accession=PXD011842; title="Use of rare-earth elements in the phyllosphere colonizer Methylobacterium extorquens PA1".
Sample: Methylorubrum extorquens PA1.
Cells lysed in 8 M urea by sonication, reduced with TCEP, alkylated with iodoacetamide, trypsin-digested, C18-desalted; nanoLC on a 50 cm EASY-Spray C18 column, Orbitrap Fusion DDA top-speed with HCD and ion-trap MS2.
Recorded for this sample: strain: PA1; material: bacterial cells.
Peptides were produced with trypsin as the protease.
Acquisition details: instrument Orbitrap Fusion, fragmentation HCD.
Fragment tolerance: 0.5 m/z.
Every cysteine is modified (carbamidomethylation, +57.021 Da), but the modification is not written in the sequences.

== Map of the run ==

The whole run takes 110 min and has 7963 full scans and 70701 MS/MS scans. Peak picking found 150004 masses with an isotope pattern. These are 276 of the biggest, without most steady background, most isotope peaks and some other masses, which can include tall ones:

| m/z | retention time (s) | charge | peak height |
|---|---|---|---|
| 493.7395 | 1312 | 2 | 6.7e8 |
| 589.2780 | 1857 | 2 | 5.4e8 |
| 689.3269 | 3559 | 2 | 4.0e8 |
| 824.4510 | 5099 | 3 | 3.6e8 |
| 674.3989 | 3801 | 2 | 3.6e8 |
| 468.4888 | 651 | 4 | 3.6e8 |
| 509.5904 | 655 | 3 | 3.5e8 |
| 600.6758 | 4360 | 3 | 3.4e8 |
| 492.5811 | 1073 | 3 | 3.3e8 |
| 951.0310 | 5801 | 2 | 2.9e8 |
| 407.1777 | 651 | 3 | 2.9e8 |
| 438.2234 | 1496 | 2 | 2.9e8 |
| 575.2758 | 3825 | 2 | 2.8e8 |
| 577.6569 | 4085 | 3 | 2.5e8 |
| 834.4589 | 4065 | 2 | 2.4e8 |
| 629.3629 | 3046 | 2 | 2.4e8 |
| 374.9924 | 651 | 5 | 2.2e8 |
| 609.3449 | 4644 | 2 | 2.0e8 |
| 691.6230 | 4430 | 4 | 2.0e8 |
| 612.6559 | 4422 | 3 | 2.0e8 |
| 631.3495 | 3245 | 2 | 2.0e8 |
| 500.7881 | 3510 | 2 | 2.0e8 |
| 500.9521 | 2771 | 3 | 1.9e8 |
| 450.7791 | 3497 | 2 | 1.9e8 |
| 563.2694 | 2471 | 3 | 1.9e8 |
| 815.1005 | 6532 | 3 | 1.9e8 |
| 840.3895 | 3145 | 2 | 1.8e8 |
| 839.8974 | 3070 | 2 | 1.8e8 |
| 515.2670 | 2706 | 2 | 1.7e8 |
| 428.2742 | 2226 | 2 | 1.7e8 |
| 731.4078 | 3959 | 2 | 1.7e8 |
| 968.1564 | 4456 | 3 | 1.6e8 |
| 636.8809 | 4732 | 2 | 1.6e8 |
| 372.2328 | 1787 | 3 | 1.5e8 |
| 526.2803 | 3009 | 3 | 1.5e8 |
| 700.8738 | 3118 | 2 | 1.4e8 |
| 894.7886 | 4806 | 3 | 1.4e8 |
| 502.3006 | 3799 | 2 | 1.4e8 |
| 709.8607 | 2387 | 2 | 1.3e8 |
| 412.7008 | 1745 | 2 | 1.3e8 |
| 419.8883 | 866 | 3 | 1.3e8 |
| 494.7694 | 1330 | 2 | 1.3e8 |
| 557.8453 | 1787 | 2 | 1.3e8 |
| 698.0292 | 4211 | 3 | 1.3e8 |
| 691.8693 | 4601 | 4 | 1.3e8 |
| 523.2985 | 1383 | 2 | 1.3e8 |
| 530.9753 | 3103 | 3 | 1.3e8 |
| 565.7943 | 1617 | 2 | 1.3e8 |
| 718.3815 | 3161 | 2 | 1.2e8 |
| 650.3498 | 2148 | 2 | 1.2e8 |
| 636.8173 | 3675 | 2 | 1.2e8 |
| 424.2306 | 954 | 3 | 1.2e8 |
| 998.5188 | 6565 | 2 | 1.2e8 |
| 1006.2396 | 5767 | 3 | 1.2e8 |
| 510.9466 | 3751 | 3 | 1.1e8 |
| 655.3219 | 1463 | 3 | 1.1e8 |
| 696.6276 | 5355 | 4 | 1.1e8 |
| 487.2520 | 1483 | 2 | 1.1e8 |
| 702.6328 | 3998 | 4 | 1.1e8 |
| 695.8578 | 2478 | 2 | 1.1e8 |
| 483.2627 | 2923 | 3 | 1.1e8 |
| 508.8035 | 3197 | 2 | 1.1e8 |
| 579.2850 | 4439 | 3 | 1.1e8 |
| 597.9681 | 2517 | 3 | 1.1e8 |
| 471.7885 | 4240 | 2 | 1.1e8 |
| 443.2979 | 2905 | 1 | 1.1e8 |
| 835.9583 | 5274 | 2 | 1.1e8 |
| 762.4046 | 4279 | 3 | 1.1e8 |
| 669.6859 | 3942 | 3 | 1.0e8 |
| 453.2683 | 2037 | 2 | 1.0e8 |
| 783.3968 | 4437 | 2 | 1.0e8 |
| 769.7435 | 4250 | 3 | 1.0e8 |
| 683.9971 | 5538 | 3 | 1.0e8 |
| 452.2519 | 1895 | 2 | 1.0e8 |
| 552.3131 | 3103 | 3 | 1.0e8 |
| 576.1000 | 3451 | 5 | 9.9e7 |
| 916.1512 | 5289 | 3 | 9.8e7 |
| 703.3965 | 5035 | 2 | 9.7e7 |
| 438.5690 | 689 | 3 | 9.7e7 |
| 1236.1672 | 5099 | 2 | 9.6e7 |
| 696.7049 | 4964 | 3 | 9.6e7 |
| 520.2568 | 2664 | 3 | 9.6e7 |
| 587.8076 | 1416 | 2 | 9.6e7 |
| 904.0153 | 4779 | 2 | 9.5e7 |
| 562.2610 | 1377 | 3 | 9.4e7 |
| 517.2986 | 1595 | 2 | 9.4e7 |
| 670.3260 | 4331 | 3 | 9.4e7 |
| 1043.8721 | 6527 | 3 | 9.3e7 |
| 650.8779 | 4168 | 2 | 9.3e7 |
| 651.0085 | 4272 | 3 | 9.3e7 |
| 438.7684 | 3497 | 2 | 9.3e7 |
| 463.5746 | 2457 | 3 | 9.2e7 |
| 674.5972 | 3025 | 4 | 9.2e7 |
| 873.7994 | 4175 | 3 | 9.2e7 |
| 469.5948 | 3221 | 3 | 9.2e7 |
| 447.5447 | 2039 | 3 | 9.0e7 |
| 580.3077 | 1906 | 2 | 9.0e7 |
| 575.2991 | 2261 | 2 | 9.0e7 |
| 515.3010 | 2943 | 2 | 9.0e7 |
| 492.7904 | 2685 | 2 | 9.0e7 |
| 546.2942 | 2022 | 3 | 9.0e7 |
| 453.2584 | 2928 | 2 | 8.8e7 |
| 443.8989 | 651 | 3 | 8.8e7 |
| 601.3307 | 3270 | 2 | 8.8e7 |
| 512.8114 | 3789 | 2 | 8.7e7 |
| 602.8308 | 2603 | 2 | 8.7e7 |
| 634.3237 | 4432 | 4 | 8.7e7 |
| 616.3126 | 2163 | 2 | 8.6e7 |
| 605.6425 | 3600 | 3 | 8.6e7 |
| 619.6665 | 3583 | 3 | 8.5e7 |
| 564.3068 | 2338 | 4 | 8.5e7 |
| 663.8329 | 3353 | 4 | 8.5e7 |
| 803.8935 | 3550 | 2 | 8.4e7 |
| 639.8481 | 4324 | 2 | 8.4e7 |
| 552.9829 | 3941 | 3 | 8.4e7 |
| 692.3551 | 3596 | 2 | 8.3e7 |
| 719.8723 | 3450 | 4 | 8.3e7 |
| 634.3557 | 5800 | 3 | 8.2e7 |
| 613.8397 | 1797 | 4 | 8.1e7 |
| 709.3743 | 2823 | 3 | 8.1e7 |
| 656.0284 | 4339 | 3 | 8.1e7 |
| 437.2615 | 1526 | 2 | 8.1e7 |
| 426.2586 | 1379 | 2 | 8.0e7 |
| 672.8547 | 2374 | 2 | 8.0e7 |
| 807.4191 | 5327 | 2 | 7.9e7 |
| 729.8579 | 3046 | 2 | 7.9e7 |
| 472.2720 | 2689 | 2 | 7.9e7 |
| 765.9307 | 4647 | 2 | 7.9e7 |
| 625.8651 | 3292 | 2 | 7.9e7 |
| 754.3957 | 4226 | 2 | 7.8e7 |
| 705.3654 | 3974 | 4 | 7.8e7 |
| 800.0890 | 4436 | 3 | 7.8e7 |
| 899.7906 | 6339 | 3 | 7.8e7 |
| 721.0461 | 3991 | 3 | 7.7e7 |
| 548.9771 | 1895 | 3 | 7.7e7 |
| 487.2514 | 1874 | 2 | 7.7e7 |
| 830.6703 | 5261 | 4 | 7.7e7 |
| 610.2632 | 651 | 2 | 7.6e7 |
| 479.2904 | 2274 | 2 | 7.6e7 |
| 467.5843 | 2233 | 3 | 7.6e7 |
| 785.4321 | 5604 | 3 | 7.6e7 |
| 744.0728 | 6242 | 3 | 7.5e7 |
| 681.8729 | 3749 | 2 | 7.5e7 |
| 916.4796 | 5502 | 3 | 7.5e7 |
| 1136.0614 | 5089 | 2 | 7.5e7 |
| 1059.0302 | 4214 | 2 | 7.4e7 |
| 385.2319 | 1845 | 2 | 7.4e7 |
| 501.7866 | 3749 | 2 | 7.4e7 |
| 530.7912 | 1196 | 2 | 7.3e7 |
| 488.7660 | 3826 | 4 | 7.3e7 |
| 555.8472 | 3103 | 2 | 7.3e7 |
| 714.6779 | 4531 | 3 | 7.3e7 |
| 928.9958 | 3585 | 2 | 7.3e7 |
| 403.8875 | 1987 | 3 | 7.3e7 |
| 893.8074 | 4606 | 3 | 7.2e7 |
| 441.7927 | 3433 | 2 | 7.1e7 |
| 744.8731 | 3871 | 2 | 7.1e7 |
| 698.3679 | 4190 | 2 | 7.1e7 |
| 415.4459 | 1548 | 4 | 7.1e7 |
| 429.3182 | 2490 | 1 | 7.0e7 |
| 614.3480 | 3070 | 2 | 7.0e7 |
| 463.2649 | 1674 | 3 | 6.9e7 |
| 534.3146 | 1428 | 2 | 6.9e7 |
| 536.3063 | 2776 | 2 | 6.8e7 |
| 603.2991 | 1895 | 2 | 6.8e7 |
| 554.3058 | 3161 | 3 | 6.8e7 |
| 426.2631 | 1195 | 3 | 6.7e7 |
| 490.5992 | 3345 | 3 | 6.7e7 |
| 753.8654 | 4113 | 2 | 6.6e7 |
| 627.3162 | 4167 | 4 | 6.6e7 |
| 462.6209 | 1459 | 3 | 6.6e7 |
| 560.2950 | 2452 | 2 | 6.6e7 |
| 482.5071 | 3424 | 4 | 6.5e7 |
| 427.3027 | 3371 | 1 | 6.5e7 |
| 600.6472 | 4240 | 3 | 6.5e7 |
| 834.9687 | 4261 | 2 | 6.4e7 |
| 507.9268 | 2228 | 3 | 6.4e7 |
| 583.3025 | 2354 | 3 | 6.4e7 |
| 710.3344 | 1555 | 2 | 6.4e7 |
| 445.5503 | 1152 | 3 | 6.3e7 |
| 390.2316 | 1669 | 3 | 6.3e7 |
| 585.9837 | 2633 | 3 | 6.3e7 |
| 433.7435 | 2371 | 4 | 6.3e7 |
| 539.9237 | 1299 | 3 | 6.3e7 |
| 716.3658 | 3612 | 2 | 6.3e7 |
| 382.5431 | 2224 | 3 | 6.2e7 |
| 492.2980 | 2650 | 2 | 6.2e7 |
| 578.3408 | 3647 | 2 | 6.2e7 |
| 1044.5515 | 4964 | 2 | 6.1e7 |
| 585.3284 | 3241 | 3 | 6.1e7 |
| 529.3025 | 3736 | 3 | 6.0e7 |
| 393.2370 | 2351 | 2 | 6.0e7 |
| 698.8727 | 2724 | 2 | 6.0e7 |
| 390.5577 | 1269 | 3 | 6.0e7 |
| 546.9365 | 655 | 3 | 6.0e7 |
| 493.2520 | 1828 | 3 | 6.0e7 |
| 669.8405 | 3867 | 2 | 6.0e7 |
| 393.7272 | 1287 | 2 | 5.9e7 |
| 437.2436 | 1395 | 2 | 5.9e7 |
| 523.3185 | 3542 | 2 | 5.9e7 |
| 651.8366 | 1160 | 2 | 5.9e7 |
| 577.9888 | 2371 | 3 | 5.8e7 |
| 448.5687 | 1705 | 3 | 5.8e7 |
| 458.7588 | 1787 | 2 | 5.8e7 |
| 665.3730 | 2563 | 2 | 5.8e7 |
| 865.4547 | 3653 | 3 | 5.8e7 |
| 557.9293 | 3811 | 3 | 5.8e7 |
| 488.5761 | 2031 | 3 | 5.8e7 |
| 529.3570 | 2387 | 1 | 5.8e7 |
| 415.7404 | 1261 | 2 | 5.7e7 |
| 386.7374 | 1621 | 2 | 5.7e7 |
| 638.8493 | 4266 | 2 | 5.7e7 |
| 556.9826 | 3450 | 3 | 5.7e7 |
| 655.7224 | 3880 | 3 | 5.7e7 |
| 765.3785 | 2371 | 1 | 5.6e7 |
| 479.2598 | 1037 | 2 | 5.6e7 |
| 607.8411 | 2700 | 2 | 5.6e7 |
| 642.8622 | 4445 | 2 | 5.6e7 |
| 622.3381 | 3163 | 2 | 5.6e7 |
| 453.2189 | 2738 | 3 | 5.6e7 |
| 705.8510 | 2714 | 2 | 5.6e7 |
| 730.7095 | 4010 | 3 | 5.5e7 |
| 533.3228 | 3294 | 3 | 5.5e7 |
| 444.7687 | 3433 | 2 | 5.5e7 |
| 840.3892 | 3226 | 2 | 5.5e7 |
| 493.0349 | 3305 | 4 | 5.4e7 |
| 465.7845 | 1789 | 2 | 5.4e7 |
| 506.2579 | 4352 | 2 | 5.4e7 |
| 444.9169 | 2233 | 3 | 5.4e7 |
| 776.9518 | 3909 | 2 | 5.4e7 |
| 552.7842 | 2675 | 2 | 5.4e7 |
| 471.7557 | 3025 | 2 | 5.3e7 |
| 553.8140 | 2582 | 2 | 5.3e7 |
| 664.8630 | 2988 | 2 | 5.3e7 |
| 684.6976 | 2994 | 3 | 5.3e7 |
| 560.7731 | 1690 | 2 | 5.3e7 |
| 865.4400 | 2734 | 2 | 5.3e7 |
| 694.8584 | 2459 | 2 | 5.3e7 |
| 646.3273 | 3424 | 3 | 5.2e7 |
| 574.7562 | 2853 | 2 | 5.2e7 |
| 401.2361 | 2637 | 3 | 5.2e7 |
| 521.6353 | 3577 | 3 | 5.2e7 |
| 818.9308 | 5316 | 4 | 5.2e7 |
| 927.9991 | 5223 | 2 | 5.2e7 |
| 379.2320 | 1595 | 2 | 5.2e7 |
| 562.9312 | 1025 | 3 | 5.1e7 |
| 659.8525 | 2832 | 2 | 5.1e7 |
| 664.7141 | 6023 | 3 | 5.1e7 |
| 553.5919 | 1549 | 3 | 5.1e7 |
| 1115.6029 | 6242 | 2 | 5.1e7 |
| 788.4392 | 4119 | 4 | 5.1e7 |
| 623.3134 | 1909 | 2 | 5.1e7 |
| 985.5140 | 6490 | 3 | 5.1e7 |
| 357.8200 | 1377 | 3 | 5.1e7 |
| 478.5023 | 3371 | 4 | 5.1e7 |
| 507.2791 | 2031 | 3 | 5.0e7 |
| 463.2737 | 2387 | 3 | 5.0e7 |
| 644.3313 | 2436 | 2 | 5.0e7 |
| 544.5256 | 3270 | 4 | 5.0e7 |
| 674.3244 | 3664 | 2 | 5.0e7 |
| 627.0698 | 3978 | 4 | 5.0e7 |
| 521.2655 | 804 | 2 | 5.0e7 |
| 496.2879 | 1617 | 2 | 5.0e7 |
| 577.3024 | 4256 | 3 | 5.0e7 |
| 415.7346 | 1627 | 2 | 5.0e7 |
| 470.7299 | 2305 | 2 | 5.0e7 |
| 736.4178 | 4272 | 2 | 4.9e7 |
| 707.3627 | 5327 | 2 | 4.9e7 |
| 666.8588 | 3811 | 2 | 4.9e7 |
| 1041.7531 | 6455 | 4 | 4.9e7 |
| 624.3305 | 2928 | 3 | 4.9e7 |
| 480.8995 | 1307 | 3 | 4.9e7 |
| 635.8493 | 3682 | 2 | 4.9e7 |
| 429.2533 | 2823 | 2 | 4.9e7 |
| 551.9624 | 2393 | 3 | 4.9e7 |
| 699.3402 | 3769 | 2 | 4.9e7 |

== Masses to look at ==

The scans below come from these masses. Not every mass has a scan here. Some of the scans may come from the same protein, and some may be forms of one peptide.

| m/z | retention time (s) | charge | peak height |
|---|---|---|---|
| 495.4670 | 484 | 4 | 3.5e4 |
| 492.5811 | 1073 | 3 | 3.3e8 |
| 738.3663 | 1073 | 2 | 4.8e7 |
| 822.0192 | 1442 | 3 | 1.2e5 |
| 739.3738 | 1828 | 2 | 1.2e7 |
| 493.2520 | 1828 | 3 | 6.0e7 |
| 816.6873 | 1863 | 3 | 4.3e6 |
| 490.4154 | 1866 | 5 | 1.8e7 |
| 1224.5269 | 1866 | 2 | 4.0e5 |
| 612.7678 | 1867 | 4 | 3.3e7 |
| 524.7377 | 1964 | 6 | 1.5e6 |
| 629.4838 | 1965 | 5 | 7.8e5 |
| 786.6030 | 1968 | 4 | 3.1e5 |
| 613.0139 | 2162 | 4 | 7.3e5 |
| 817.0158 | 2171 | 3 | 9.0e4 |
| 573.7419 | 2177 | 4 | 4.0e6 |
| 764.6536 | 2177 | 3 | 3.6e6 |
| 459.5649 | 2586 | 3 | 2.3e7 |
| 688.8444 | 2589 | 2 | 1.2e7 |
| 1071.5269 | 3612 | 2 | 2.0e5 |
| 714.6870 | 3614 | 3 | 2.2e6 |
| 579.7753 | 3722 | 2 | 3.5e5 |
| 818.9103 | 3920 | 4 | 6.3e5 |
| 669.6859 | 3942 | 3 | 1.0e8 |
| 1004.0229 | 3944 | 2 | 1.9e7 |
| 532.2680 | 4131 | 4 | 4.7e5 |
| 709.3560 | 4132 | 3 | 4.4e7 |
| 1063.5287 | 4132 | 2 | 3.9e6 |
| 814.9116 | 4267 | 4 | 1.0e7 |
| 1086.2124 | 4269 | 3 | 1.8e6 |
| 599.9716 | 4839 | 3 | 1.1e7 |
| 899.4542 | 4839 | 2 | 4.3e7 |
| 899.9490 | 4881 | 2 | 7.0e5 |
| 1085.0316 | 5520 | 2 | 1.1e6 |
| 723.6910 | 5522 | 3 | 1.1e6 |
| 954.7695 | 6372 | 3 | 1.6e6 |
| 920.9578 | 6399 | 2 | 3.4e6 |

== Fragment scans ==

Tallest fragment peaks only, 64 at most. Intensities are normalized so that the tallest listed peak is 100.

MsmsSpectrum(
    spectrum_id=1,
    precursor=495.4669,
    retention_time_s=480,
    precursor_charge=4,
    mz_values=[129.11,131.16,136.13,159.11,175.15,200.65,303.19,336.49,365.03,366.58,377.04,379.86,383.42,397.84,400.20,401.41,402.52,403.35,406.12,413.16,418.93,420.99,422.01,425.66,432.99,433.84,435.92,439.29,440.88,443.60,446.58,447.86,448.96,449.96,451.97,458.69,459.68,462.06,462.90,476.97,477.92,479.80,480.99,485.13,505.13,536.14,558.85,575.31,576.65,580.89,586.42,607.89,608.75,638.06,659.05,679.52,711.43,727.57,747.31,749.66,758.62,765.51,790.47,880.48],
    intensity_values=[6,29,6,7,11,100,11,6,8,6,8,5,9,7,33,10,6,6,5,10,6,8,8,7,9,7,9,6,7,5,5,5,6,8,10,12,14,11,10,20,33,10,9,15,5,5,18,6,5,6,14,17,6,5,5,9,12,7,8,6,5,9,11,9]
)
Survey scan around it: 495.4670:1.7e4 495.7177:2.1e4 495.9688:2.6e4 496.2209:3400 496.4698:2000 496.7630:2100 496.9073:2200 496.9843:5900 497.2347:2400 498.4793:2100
Ranking:
1. SAM(ox)GYHNQGHDSYDPKR | high
Fragment annotation: y1 175.15; y2 303.19; y3 400.20; y3^2+ 200.65; y6 765.51; y7 880.48; y11^2+ 659.05; y12^2+ 727.57; y14^3+ 558.85; b2 159.11; b14^2+ 790.47; y6-18 747.31; a2 131.16; b11^2+ or y15^3+ 607.89; imm(Y) 136.13

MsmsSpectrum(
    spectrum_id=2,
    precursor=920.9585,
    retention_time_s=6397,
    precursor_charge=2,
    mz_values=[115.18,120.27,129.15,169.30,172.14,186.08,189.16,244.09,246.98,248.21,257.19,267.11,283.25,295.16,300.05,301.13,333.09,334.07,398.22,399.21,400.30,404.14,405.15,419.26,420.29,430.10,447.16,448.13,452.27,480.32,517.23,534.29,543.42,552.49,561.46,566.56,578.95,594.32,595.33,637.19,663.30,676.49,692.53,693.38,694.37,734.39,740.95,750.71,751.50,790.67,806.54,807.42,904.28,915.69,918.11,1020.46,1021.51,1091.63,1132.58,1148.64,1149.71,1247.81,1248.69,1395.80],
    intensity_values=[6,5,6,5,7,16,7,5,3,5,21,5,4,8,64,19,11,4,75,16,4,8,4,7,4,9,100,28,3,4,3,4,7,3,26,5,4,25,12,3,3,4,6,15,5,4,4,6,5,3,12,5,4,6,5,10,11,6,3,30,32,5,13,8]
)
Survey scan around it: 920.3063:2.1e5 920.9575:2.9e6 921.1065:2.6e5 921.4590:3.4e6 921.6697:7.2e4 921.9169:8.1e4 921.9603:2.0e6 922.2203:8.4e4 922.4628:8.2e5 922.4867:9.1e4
Ranking:
1. (carb)-AGQFFVGATLNMYPGPK | fairly high
Fragment annotation: y2 244.09; y4 398.22; y5 561.46; y6 692.53; y7 806.54; y9 1020.46; y10 1091.63; y11 1148.64; y12 1247.81; b1 115.18; b2 172.14; b3 300.05; b4 447.16; b5 594.32; b6 693.38; b11 1149.71; y1-18 129.15; y5-18 543.42; b4-17 430.10; b6-17 676.49; b11-17 1132.58; a4 419.26; imm(F) 120.27; y4 13C 399.21; b4 13C 448.13; b5 13C 595.33; b6 13C 694.37; y7 13C 807.42

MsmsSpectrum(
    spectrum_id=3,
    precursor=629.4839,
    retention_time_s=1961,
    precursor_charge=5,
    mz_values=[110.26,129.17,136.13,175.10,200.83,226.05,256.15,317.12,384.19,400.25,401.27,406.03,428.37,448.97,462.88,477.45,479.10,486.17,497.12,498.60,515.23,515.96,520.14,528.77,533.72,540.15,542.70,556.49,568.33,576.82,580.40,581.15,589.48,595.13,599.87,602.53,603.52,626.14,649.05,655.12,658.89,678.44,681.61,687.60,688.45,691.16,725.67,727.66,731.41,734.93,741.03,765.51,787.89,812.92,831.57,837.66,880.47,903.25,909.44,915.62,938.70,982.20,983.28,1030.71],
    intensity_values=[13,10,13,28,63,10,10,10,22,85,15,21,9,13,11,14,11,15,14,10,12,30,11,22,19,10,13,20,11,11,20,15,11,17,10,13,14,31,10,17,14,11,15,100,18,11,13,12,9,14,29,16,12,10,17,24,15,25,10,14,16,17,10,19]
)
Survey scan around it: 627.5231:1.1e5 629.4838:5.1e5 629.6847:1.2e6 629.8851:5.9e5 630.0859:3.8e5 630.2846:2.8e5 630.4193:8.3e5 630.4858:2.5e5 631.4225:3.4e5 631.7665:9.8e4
Against scan 1, the neutral mass is about 1164.54 Da heavier. The peaks in common include that scan's y1, y3, y3^2+, y6 and y7.
Ranking:
1. MDHLAKDICPSAMGYHNQGHDSYDPKR | high
Fragment annotation: y1 175.10; y3 400.25; y3^2+ 200.83; y4 515.23; y5 678.44; y6 765.51; y7 880.47; y15^2+ 903.25; y16^2+ 938.70; y17^2+ 982.20; y18^2+ 1030.71; y18^3+ 687.60; b3 384.19; b4 497.12; b5 568.33; b8^2+ 462.88; imm(H) 110.26; imm(Y) 136.13; y3 13C 401.27

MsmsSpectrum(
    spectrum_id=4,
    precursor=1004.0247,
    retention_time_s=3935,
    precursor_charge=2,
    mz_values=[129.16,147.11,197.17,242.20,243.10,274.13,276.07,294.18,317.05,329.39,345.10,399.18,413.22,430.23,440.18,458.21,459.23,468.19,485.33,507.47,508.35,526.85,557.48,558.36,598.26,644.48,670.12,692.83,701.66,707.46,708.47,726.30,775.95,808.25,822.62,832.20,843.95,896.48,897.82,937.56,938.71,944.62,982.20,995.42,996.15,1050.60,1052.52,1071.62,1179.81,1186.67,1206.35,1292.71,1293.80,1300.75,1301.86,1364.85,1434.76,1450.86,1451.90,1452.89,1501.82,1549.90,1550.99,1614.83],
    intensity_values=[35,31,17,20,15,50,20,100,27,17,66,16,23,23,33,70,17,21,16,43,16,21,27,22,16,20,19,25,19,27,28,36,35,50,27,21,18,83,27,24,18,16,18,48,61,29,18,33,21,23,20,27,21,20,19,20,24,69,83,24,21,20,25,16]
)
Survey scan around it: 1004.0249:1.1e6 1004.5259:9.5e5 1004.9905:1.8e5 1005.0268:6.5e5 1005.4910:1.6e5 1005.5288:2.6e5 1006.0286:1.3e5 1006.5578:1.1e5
Ranking:
1. TDGALVSANKLDDTVNVFK | high
Fragment annotation: y1 147.11; y2 294.18; y4 507.47; y6 707.46; y8 937.56; y9 1050.60; y11 1292.71; y13 1450.86; y13^2+ 726.30; y14 1549.90; y15^2+ 832.20; y17^2+ 896.48; b3 274.13; b4 345.10; b5 458.21; b6 557.48; b7 644.48; b13 1300.75; b16 1614.83; b16^2+ 808.25; y1-18 129.16; y18-18^2+ 944.62; b5-18 440.18; b11-18 1052.52; a5 430.23; prec-18^2+ 995.42; b5 13C 459.23; y4 13C 508.35; y8 13C 938.71; y11 13C 1293.80; b13 13C 1301.86

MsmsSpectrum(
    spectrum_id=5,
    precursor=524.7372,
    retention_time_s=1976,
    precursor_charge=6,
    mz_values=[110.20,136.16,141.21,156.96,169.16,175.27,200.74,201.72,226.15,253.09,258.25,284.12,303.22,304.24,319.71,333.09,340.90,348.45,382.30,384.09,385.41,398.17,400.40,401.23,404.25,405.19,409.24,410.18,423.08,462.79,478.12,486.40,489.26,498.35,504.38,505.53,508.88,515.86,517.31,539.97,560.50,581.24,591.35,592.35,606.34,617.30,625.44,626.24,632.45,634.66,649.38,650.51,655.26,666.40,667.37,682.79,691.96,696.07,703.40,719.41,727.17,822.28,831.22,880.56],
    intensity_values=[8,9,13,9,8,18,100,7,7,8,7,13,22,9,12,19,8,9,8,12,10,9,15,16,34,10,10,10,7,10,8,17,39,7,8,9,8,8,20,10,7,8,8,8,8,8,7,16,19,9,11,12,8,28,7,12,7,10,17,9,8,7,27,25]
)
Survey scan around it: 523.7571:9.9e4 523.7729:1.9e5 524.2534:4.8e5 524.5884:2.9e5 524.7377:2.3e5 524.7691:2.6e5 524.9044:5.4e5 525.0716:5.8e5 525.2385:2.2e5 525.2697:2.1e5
Same neutral mass as scan 3, in a different charge state and at about the same time. Shared peaks include scan 3's y1, y3, y3^2+ and y7.
Ranking:
1. MDHLAKDICPSAMGYHNQGHDSYDPKR | high
Fragment annotation: y1 175.27; y2 303.22; y3 400.40; y3^2+ 200.74; y4^2+ 258.25; y7 880.56; b10^2+ 591.35; y3-18 382.30; y4-17 498.35; imm(H) 110.20; imm(Y) 136.16

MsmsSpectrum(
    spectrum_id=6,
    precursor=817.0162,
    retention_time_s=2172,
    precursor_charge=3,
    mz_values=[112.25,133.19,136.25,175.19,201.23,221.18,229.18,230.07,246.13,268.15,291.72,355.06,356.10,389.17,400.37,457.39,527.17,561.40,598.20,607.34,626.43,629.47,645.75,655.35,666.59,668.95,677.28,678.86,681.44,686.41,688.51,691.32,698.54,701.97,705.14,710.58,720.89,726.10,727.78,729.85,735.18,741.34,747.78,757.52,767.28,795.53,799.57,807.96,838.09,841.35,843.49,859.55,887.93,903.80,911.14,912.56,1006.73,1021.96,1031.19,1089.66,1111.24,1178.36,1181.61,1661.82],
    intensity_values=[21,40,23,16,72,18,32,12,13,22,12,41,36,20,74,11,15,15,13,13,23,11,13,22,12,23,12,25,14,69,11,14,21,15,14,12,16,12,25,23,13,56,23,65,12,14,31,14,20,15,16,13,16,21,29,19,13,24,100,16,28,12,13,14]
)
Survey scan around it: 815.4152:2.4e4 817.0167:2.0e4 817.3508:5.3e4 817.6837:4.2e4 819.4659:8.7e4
Compared with scan 3, the neutral mass is about 694.36 Da lighter. Recurring here: scan 3's y1, y3 and y18^2+.
Ranking:
1. DICPSAMGYHN(deam)QGHDSYDPKR | low
2. DICPSAMGYHNQ(deam)GHDSYDPKR | very low
The site of the modification is ambiguous.
Fragment annotation, assuming the first: y1 175.19; y3 400.37; y12^2+ 727.78; y14^2+ 838.09; y15^2+ 903.80; y17^3+ 655.35; y18^2+ 1031.19; y19^2+ 1111.24; y19^3+ 741.34; b2 229.18; b3 389.17; b12^2+ 688.51; b17^3+ 645.75; y18-18^2+ 1021.96; a2 201.23; y16^3+ or b6-18 626.43; imm(Y) 136.25

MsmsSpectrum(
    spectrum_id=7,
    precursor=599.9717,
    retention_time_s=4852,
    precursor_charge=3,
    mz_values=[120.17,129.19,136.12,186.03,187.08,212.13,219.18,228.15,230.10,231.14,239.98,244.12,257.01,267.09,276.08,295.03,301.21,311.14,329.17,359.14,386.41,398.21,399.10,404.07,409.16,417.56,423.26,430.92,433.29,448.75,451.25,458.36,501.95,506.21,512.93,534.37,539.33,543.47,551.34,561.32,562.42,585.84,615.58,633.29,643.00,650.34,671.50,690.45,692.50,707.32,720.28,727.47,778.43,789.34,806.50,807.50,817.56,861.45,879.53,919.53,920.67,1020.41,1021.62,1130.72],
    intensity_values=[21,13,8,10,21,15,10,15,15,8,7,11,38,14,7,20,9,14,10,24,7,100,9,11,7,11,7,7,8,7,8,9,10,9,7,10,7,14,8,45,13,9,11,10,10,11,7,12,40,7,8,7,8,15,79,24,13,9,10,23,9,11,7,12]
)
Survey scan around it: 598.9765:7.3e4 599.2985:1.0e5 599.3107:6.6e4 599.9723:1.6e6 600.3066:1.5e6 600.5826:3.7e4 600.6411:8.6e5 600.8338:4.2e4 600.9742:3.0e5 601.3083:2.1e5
Against scan 2, the neutral mass is about 43.01 Da lighter. Recurring here: scan 2's y2, y4, y5, y6, y7 and y9. Shifted by that mass: that scan's b3 to 257.01, b5 to 551.34, b6 to 650.34.
Ranking:
1. AGQFFVGATLNMYPGPK | high
Fragment annotation: y2 244.12; y3 301.21; y4 398.21; y5 561.32; y6 692.50; y7 806.50; y8 919.53; y9 1020.41; b3 257.01; b5 551.34; b6 650.34; b7 707.32; b8 778.43; b9 879.53; y7-17 789.34; y8-18^2+ 451.25; y9-18^2+ 501.95; y12-18^2+ 615.58; b3-17 239.98; b6-17 633.29; b7-17 690.45; b9-18 861.45; b16-18^2+ 817.56; b2 or y1-18 129.19; b4 or y7^2+ 404.07; imm(F) 120.17; imm(Y) 136.12; y4 13C 399.10; y5 13C 562.42; y7 13C 807.50; y8 13C 920.67

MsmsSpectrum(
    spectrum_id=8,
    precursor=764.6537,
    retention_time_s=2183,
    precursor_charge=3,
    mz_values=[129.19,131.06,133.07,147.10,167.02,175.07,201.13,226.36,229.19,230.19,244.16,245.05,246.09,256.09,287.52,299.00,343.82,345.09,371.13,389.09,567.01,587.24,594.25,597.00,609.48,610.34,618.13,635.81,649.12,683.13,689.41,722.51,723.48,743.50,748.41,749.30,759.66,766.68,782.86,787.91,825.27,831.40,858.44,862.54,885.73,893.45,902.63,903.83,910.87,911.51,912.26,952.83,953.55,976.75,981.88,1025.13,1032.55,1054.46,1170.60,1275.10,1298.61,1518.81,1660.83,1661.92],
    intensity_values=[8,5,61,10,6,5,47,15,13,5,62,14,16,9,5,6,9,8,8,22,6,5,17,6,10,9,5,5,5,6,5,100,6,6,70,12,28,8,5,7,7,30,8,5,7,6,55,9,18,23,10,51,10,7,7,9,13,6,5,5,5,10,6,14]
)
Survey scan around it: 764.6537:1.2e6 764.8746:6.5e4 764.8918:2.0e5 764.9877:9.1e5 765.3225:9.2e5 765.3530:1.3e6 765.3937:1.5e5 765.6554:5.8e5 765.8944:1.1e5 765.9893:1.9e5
Ranking:
1. DICPSAMGYHNQGHDSYDPK | high
Fragment annotation: y1 147.10; y2 244.16; y5 609.48; y13^2+ 759.66; y17^2+ 952.83; y18^2+ 1032.55; b2 229.19; b3 389.09; b10^2+ 567.01; b16^2+ 885.73; b18^2+ 1025.13; y1-18 129.19; b3-18 371.13; a2 201.13

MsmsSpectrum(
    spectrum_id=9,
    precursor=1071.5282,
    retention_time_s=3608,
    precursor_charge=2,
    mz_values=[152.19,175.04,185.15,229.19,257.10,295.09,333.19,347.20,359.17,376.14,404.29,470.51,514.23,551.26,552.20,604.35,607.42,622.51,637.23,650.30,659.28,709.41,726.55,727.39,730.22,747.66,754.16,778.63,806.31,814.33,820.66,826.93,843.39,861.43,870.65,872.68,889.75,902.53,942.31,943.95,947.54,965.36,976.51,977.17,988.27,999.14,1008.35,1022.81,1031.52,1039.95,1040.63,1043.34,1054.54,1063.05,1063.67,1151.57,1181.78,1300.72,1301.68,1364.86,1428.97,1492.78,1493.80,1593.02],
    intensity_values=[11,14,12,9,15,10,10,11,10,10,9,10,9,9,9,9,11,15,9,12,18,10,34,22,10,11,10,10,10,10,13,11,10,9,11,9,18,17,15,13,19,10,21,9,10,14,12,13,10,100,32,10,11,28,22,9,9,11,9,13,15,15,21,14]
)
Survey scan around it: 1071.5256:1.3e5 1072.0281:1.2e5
Relative to scan 7, the neutral mass is about 344.15 Da heavier. Recurring here: that scan's b3, b5, b6 and b8. Shifted by that mass: scan 7's y9 to 1364.86 (y12 here).
Ranking:
1. AGQFFVGATLNM(ox)YPGPKGDR | fairly high
Fragment annotation: y1 175.04; y3 347.20; y7 726.55; y12 1364.86; y14 1492.78; b3 257.10; b4 404.29; b5 551.26; b6 650.30; b8 778.63; b9-18 861.43; a3 229.19; a4 376.14; a6 622.51; y7-17 or y13-18^2+ 709.41; y8 or b17-18^2+ 889.75

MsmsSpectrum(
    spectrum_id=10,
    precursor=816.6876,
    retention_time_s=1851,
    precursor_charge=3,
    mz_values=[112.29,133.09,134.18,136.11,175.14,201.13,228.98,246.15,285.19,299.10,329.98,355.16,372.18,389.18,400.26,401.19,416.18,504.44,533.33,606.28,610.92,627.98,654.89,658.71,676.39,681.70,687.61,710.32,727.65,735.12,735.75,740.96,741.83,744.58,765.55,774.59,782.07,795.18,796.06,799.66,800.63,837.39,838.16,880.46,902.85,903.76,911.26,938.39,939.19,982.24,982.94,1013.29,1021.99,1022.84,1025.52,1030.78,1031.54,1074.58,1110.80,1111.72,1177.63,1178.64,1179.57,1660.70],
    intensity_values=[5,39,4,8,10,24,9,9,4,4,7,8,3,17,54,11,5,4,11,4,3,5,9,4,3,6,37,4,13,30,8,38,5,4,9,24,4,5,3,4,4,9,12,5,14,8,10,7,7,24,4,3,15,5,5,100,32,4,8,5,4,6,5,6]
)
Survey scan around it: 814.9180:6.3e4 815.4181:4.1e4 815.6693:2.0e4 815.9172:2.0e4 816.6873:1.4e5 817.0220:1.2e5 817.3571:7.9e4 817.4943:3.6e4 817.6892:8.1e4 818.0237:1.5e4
Compared with scan 8, this peptide measures about 156.10 Da heavier. The peaks in common include that scan's b2 and b3. Shifted by that mass, divided by the ion's charge: that scan's y2 to 400.26 (y3 here), y5 to 765.55 (y6 here), y13^2+ to 837.39 (y14^2+ here), y17^2+ to 1030.78 (y18^2+ here).
Ranking:
1. DICPSAMGYHNQGHDSYDPKR | high
Fragment annotation: y1 175.14; y3 400.26; y6 765.55; y7 880.46; y9 1074.58; y11^2+ 658.71; y12^2+ 727.65; y14^2+ 837.39; y15^2+ 902.85; y16^2+ 938.39; y17^2+ 982.24; y17^3+ 654.89; y18^2+ 1030.78; y19^3+ 740.96; b2 228.98; b3 389.18; y2-18 285.19; a2 201.13; y18^3+ or b12^2+ 687.61; imm(Y) 136.11; y3 13C 401.19

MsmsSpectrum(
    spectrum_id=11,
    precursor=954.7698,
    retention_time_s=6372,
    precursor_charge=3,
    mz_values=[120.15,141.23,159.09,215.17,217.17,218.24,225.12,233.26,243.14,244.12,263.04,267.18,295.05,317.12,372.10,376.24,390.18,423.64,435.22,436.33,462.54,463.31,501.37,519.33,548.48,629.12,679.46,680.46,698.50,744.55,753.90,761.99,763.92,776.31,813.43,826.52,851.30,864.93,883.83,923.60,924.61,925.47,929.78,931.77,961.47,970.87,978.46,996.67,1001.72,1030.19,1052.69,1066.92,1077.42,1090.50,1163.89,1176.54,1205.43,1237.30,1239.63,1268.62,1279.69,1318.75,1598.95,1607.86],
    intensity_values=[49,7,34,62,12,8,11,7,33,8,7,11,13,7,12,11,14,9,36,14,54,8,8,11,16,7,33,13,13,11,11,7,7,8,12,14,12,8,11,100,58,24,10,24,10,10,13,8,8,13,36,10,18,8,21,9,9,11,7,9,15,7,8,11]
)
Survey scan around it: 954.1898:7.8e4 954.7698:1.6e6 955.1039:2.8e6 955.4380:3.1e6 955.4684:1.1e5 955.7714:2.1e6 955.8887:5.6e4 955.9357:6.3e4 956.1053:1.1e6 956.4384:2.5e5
Ranking:
1. ELFFMGINHICM(ox)DWEPFMLPYR | low
2. ELFFM(ox)GINHICMDWEPFMLPYR | very low
The site of the modification is ambiguous.
Fragment annotation, assuming the first: y3 435.22; y4 548.48; y5 679.46; y6 826.52; y7 923.60; y7^2+ 462.54; y8 1052.69; y18^2+ 1163.89; y18^3+ 776.31; y19^2+ 1237.30; b2 243.14; b3 390.18; b15^2+ 970.87; b2-18 225.12; b4-18 519.33; b15-18^2+ 961.47; a2 215.17; imm(F) 120.15; imm(W) 159.09; y3 13C 436.33; y5 13C 680.46; y7 13C 924.61

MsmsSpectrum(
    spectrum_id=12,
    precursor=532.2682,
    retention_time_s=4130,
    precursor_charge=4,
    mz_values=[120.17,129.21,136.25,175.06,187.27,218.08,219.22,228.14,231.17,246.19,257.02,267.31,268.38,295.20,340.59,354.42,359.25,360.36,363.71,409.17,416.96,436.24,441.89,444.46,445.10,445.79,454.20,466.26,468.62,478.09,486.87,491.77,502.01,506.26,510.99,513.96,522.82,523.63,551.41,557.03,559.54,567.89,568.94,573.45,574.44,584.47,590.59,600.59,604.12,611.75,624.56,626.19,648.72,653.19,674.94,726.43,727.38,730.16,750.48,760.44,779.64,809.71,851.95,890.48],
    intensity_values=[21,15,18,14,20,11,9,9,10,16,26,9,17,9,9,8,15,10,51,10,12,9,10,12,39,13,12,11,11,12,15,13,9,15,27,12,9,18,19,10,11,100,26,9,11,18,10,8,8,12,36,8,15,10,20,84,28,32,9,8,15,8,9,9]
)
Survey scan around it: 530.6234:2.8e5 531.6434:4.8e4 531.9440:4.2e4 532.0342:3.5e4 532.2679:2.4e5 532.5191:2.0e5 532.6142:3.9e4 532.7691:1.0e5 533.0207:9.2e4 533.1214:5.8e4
Compared with scan 9, the neutral mass is about 16.00 Da lighter. The peaks in common include scan 9's b5, y1 and y7.
Ranking:
1. AGQFFVGATLNMYPGPKGDR | high
Fragment annotation: y1 175.06; y7 726.43; y7^2+ 363.71; y9^2+ 510.99; y10^2+ 567.89; y11^2+ 624.56; y12^2+ 674.94; b2 129.21; b5 551.41; b7^2+ 354.42; b17^2+ 890.48; y14-18^2+ 730.16; b8-18 760.44; imm(F) 120.17; imm(Y) 136.25; y7 13C 727.38

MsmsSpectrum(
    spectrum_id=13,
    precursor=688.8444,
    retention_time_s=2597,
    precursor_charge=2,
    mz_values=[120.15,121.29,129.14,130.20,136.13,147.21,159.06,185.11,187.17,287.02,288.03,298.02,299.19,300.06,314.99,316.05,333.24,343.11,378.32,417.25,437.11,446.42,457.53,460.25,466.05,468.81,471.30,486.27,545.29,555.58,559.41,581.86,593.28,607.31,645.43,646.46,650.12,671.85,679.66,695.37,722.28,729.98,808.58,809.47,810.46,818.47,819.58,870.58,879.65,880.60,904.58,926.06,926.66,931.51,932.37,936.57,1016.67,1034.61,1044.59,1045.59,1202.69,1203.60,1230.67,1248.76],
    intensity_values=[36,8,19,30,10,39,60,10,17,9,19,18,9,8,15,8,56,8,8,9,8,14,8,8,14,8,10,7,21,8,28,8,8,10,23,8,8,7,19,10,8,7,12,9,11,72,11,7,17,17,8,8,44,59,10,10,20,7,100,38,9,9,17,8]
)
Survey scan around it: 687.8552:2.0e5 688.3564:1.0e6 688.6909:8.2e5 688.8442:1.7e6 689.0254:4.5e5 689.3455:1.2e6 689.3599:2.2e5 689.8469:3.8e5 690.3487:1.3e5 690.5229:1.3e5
Ranking:
1. ARDSDTGDLLWK | high
Fragment annotation: y1 147.21; y2 333.24; y3 446.42; y4 559.41; y9 1034.61; b3 343.11; b5 545.29; b8 818.47; b9 931.51; b10 1044.59; b11 1230.67; y1-18 129.14; y1-17 130.20; a11 1202.69; y9-18 or a10 1016.67; imm(W) 159.06; b8 13C 819.58; b9 13C 932.37; b10 13C 1045.59

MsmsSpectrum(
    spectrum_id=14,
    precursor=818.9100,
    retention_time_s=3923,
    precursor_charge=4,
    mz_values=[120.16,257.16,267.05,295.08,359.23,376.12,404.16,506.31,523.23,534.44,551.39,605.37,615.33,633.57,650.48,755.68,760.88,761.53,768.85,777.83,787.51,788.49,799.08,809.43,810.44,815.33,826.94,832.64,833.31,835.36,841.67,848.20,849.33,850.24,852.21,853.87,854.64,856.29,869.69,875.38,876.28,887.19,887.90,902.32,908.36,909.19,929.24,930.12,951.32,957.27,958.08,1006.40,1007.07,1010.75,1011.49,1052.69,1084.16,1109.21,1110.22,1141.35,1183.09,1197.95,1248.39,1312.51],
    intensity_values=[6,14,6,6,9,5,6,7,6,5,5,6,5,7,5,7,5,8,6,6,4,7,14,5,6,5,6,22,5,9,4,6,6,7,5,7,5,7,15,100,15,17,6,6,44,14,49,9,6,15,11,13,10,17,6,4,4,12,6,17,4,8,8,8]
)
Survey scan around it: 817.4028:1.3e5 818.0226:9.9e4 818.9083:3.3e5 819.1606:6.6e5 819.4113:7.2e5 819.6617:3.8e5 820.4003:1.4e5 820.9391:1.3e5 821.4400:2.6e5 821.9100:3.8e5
Compared with scan 9, this peptide measures about 1130.57 Da heavier. Recurring here: that scan's b3, b4, b5 and b6.
Ranking:
1. AGQFFVGATLNM(ox)YPGPKGDRQNYEGLGQIK | fairly high
Fragment annotation: y6 615.33; y15^2+ 852.21; y17^2+ 929.24; y18^2+ 1010.75; y19^2+ 1084.16; y20^2+ 1141.35; y21^2+ 1197.95; y21^3+ 799.08; y22^2+ 1248.39; y22^3+ 832.64; y24^3+ 875.38; y25^3+ 908.36; y26^3+ 957.27; y27^3+ 1006.40; b3 257.16; b4 404.16; b5 551.39; b6 650.48; b24^3+ 887.19; imm(F) 120.16

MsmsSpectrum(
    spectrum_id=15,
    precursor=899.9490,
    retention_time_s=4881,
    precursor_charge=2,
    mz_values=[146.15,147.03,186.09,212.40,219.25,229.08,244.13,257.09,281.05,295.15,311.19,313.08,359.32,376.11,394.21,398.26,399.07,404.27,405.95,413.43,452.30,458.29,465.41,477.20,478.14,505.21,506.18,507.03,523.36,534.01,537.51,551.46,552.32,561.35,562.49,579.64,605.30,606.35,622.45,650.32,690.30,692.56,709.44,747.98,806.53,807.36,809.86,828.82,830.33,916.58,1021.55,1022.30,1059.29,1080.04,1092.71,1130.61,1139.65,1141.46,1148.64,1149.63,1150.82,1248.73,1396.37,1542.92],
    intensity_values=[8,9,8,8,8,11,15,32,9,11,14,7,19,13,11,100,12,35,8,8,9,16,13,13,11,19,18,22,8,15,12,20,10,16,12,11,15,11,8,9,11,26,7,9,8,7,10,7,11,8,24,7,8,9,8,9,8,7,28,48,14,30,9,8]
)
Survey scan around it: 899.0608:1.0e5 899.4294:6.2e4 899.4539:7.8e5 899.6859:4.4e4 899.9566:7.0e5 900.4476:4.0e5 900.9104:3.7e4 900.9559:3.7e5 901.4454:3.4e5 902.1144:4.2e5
Relative to scan 7, the neutral mass is about 0.99 Da heavier. The peaks in common include scan 7's b3, b5, b6, y2, y4 and y5.
Ranking:
1. AGQFFVGATLN(deam)MYPGPK | high
Fragment annotation: y1 147.03; y2 244.13; y4 398.26; y5 561.35; y9 1021.55; y10 1092.71; y11 1149.63; y12 1248.73; y14 1542.92; b3 257.09; b4 404.27; b5 551.46; b6 650.32; b7-17 690.30; a3 229.08; a5 523.36; a6 622.45; y4 13C 399.07; y11 13C 1150.82

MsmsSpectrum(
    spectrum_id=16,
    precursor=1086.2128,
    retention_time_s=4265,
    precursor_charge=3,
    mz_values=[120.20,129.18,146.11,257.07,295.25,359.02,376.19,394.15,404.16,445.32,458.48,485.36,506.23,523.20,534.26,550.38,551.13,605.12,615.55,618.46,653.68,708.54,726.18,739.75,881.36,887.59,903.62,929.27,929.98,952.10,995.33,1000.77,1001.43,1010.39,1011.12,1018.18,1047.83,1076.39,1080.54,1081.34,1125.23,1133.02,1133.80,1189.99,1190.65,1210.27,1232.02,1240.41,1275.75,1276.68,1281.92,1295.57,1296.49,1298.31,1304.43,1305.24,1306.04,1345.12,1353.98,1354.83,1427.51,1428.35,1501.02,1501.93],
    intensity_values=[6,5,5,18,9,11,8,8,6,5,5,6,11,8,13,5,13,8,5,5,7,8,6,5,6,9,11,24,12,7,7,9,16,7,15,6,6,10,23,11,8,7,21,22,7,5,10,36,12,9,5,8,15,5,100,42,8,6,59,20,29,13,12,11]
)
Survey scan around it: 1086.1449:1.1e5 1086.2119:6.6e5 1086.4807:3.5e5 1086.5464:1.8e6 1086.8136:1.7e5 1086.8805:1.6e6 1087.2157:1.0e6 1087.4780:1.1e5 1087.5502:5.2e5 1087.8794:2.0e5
Relative to scan 14, this peptide measures about 15.99 Da lighter. Shared peaks include scan 14's b3, b4, b5, y17^2+ and y18^2+. Shifted by that mass, divided by the ion's charge: that scan's y19^2+ to 1076.39, y20^2+ to 1133.02, y21^2+ to 1189.99, y22^2+ to 1240.41, y27^3+ to 1000.77.
Ranking:
1. AGQFFVGATLNMYPGPKGDRQNYEGLGQIK | high
Fragment annotation: y4 445.32; y17^2+ 929.27; y18^2+ 1010.39; y19^2+ 1076.39; y20^2+ 1133.02; y21^2+ 1189.99; y22^2+ 1240.41; y23^2+ 1275.75; y24^2+ 1304.43; y25^2+ 1353.98; y26^2+ 1427.51; y27^2+ 1501.02; y27^3+ 1000.77; b3 257.07; b4 404.16; b5 551.13; y7-18 726.18; b5-17 534.26; a4 376.19; a5 523.20; y24-17^2+ or y24-18^2+ 1295.57; prec-18^3+ 1080.54

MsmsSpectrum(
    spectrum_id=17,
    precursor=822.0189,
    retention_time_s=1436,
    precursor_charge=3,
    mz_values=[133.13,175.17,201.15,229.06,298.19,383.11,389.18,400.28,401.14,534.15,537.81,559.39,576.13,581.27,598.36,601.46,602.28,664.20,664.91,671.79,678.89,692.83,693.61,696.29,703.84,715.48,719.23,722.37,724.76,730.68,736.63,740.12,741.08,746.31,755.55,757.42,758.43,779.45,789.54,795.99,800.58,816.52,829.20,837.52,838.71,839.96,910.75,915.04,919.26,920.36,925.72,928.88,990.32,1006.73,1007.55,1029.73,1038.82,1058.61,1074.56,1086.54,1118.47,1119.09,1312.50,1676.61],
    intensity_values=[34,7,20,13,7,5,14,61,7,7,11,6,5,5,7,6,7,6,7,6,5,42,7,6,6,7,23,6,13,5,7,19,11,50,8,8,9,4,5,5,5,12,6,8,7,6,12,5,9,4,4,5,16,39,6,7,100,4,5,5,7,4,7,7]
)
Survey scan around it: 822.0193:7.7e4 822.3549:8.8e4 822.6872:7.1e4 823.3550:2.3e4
Relative to scan 10, this peptide measures about 15.99 Da heavier. Shared peaks include scan 10's b2, b3, y1, y3, y9 and y14^2+. Shifted by that mass, divided by the ion's charge: scan 10's y15^2+ to 910.75, y17^2+ to 990.32, y18^2+ to 1038.82, y19^3+ to 746.31.
Ranking:
1. DICPSAM(ox)GYHNQGHDSYDPKR | high
Fragment annotation: y1 175.17; y3 400.28; y9 1074.56; y9^2+ 537.81; y14^2+ 837.52; y15^2+ 910.75; y17^2+ 990.32; y18^2+ 1038.82; y18^3+ 692.83; y19^2+ 1118.47; y19^3+ 746.31; b2 229.06; b3 389.18; b13^2+ 724.76; y19-18^3+ 740.12; a2 201.15; b20-17^3+ or b20-18^3+ 758.43; y3 13C 401.14

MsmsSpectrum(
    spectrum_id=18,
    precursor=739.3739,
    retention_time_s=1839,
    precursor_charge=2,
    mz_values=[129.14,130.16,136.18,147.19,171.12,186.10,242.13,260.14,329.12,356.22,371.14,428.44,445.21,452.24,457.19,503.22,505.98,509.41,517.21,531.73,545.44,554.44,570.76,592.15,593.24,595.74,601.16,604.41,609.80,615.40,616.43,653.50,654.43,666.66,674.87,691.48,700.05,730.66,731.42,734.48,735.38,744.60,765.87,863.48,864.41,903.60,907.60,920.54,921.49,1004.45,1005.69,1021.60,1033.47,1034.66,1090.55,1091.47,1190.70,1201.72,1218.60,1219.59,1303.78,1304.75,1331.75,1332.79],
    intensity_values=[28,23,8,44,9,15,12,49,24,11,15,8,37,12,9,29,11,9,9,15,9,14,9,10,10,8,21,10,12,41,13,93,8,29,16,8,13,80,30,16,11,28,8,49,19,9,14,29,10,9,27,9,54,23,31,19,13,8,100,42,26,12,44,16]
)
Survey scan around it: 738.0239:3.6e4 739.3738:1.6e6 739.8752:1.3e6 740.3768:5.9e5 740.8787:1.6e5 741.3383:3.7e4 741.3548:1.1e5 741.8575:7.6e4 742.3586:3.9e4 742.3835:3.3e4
Ranking:
1. GDRQNYEGLGQIK | high
Fragment annotation: y1 147.19; y2 260.14; y4 445.21; y6 615.40; y7 744.60; y8 907.60; y9 1021.60; y11^2+ 653.50; b3 329.12; b4 457.19; b6 734.48; b7 863.48; b8 920.54; b9 1033.47; b10 1090.55; b11 1218.60; b12 1331.75; y1-18 129.14; y2-18 242.13; y4-17 428.44; b5-17 554.44; b11-17 1201.72; prec-18^2+ 730.66; imm(Y) 136.18; y6 13C 616.43; b7 13C 864.41; b8 13C 921.49; b9 13C 1034.66; b10 13C 1091.47; b11 13C 1219.59; b12 13C 1332.79

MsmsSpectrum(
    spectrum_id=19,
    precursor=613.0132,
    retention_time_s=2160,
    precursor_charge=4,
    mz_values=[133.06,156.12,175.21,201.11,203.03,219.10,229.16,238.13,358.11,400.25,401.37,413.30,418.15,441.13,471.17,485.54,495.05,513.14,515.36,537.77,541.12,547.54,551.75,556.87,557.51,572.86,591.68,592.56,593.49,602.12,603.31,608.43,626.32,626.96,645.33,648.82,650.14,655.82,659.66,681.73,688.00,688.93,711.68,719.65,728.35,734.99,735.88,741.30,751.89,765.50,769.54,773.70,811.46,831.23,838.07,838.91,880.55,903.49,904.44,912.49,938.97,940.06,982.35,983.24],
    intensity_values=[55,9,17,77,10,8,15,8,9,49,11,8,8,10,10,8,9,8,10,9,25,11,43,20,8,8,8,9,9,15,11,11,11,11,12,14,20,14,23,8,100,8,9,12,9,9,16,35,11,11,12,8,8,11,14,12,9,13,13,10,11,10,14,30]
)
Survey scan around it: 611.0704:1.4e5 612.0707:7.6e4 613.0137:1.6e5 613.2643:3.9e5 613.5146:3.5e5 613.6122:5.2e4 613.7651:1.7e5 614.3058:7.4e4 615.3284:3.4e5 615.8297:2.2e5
Against scan 10, the neutral mass is about 0.98 Da heavier. Recurring here: scan 10's b2, y1, y3, y6, y7, y17^2+ and y19^3+.
Ranking:
1. DICPSAMGYHN(deam)QGHDSYDPKR | low
2. DICPSAMGYHNQ(deam)GHDSYDPKR | very low
The site of the modification is ambiguous.
Fragment annotation, assuming the first: y1 175.21; y3 400.25; y4 515.36; y6 765.50; y7 880.55; y10^2+ 602.12; y11^2+ 659.66; y14^2+ 838.07; y15^2+ 903.49; y16^2+ 938.97; y17^2+ 982.35; y18^3+ 688.00; y19^3+ 741.30; b2 229.16; b16^3+ 591.68; y18-18^3+ 681.73; a2 201.11; b6-18 or y16^3+ 626.32; y3 13C 401.37

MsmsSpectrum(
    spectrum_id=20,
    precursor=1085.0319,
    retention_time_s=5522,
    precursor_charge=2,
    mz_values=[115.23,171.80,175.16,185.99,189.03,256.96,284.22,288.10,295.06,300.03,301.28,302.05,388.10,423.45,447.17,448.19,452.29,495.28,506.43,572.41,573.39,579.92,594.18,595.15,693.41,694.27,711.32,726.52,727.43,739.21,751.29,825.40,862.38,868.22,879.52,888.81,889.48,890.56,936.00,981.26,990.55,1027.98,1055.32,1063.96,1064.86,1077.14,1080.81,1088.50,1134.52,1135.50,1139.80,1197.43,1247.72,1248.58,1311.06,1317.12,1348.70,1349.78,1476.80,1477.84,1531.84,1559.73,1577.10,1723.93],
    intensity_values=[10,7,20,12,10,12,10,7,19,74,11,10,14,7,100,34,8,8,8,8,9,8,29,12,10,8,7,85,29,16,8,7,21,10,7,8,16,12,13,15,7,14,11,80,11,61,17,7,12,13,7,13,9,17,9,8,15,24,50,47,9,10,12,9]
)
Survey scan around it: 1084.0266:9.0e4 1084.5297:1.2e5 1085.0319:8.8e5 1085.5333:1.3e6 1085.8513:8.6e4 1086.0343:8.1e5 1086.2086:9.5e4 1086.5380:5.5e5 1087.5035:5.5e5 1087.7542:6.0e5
Against scan 12, the neutral mass is about 43.01 Da heavier. The peaks in common include that scan's y1 and y7. Shifted by that mass: that scan's b5 to 594.18.
Ranking:
1. (carb)-AGQFFVGATLNMYPGPKGDR | fairly high
Fragment annotation: y1 175.16; y5 572.41; y7 726.52; y8 889.48; y10 1134.52; y11 1247.72; y12 1348.70; y14 1476.80; y14^2+ 739.21; y16^2+ 862.38; y19^2+ 1027.98; b1 115.23; b3 300.03; b4 447.17; b5 594.18; b6 693.41; y18-18^2+ 990.55; b4 13C 448.19; b5 13C 595.15; y7 13C 727.43; y14 13C 1477.84

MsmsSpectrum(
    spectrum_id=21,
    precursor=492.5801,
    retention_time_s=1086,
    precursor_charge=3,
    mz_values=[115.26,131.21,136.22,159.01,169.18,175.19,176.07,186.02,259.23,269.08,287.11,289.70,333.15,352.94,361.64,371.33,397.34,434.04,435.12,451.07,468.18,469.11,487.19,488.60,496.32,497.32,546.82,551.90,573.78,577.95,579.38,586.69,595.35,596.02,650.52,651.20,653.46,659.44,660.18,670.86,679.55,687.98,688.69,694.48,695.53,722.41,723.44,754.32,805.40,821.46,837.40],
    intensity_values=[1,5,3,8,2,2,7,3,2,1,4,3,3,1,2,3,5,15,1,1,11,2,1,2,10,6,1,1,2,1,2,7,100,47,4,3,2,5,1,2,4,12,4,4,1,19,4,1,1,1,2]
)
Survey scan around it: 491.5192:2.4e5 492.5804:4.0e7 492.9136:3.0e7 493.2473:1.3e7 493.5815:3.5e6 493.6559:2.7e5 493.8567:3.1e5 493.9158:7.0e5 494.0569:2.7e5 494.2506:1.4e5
Ranking:
1. TGQPVRDPEYGTR | high
Fragment annotation: y1 175.19; y3 333.15; y4 496.32; y6 722.41; y6^2+ 361.64; y7 837.40; y10^2+ 595.35; y11^2+ 659.44; y12^2+ 687.98; b2 159.01; b3 287.11; b7 754.32; y11-18^3+ 434.04; y6 13C 723.44

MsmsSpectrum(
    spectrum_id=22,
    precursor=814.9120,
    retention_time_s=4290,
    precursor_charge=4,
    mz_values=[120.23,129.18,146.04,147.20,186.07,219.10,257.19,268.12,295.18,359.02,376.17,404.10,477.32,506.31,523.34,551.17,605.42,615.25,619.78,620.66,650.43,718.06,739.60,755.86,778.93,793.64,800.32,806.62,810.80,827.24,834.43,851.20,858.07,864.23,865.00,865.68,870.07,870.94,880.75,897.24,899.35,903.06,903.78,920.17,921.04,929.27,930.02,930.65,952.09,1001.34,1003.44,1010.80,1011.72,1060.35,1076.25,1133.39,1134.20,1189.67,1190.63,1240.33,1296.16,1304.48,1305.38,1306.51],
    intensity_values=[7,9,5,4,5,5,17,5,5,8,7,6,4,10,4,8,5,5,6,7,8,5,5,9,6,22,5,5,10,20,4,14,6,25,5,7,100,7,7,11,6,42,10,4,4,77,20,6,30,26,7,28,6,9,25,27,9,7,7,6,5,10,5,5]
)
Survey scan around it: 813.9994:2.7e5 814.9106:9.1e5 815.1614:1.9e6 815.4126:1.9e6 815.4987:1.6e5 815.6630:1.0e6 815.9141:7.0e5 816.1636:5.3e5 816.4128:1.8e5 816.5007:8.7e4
The same neutral mass as scan 16, at another charge and at about the same time. Recurring here: that scan's b5, y17^2+, y18^2+, y19^2+, y20^2+, y21^2+, y22^2+ and y24^2+.
Ranking:
1. AGQFFVGATLNMYPGPKGDRQNYEGLGQIK | high
Fragment annotation: y6 615.25; y13^2+ 739.60; y16^2+ 880.75; y17^2+ 929.27; y18^2+ 1010.80; y19^2+ 1076.25; y20^2+ 1133.39; y20^3+ 755.86; y21^2+ 1189.67; y21^3+ 793.64; y22^2+ 1240.33; y23^3+ 851.20; y24^2+ 1304.48; y24^3+ 870.07; y25^3+ 903.06; y26^3+ 952.09; b3 257.19; b4 404.10; b5 551.17; b6 650.43; a5 523.34; b2 or y1-18 129.18; y27^3+ or y18-18^2+ 1001.34; prec-18^4+ 810.80; imm(F) 120.23

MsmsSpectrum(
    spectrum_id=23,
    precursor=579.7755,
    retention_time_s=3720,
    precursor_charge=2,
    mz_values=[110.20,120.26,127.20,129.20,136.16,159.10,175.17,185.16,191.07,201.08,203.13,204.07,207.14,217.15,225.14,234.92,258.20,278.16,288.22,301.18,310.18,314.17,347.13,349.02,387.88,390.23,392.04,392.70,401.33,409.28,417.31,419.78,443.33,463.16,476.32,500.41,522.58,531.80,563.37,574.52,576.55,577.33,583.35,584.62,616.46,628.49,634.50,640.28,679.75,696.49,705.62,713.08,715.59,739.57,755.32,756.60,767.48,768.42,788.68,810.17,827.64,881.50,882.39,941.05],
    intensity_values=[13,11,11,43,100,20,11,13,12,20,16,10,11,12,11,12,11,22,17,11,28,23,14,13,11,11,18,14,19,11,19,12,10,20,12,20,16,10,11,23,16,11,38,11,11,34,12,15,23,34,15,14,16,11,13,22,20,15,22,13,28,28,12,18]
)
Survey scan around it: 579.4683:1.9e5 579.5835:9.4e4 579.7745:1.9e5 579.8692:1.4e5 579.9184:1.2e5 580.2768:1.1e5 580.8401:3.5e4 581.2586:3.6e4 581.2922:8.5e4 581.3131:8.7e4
Ranking:
1. (carb)-AYNAITGDYK | fairly high
Fragment annotation: y2 310.18; y5 583.35; y6 696.49; y7 767.48; y8 881.50; b2 278.16; b3 392.04; b4 463.16; y1-18 129.20; imm(Y) 136.16; y8 13C 882.39

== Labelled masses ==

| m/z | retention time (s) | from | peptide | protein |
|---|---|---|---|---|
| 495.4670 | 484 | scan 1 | SAM(ox)GYHNQGHDSYDPKR | mxaF |
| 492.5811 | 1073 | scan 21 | TGQPVRDPEYGTR | mxaF |
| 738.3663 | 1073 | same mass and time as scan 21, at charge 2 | TGQPVRDPEYGTR | mxaF |
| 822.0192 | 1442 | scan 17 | DICPSAM(ox)GYHNQGHDSYDPKR | mxaF |
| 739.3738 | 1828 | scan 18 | GDRQNYEGLGQIK | mxaF |
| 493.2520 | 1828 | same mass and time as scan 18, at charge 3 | GDRQNYEGLGQIK | mxaF |
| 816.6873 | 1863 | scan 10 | DICPSAMGYHNQGHDSYDPKR | mxaF |
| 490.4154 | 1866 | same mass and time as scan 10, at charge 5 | DICPSAMGYHNQGHDSYDPKR | mxaF |
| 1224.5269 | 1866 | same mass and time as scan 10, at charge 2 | DICPSAMGYHNQGHDSYDPKR | mxaF |
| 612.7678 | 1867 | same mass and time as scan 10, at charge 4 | DICPSAMGYHNQGHDSYDPKR | mxaF |
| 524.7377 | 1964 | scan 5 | MDHLAKDICPSAMGYHNQGHDSYDPKR | mxaF |
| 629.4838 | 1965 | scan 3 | MDHLAKDICPSAMGYHNQGHDSYDPKR | mxaF |
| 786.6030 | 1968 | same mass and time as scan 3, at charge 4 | MDHLAKDICPSAMGYHNQGHDSYDPKR | mxaF |
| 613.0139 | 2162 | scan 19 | DICPSAMGYHN(deam)QGHDSYDPKR (site uncertain) | mxaF |
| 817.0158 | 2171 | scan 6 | DICPSAMGYHN(deam)QGHDSYDPKR (uncertain) | mxaF, if the peptide is right |
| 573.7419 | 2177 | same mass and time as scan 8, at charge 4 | DICPSAMGYHNQGHDSYDPK | mxaF |
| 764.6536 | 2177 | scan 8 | DICPSAMGYHNQGHDSYDPK | mxaF |
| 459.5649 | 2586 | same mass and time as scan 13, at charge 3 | ARDSDTGDLLWK | mxaF |
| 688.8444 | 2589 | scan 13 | ARDSDTGDLLWK | mxaF |
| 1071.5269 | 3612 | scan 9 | AGQFFVGATLNM(ox)YPGPKGDR | mxaF |
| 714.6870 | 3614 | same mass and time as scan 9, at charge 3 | AGQFFVGATLNM(ox)YPGPKGDR | mxaF |
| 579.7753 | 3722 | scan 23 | (carb)-AYNAITGDYK | mxaF |
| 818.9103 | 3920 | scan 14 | AGQFFVGATLNM(ox)YPGPKGDRQNYEGLGQIK | mxaF |
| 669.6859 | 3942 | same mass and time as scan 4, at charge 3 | TDGALVSANKLDDTVNVFK | mxaF |
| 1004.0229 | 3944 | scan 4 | TDGALVSANKLDDTVNVFK | mxaF |
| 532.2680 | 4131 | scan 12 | AGQFFVGATLNMYPGPKGDR | mxaF |
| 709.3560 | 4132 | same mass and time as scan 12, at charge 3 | AGQFFVGATLNMYPGPKGDR | mxaF |
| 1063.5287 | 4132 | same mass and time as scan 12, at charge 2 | AGQFFVGATLNMYPGPKGDR | mxaF |
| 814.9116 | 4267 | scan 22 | AGQFFVGATLNMYPGPKGDRQNYEGLGQIK | mxaF |
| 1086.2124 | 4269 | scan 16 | AGQFFVGATLNMYPGPKGDRQNYEGLGQIK | mxaF |
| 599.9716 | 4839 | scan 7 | AGQFFVGATLNMYPGPK | mxaF |
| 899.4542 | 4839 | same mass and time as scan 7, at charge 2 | AGQFFVGATLNMYPGPK | mxaF |
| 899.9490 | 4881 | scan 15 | AGQFFVGATLN(deam)MYPGPK | mxaF |
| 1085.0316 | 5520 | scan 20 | (carb)-AGQFFVGATLNMYPGPKGDR | mxaF |
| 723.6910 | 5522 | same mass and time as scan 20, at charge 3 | (carb)-AGQFFVGATLNMYPGPKGDR | mxaF |
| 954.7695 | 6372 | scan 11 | ELFFMGINHICM(ox)DWEPFMLPYR (site uncertain) | mxaF |
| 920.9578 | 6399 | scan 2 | (carb)-AGQFFVGATLNMYPGPK | mxaF |

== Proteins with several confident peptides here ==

- Scans 1, 2, 3, 4, 5, 7, 8, 9, 10, 11, 12, 13, 14, 15, 16, 17, 18, 19, 20, 21, 22 and 23: 13 peptides of Methanol dehydrogenase, alpha subunit (mxaF, A0A1P8QPB7, Methylorubrum extorquens). These scans cover residues 368-386, 392-493 and 525-536 of its 626 residues. Scan 6 may belong here too.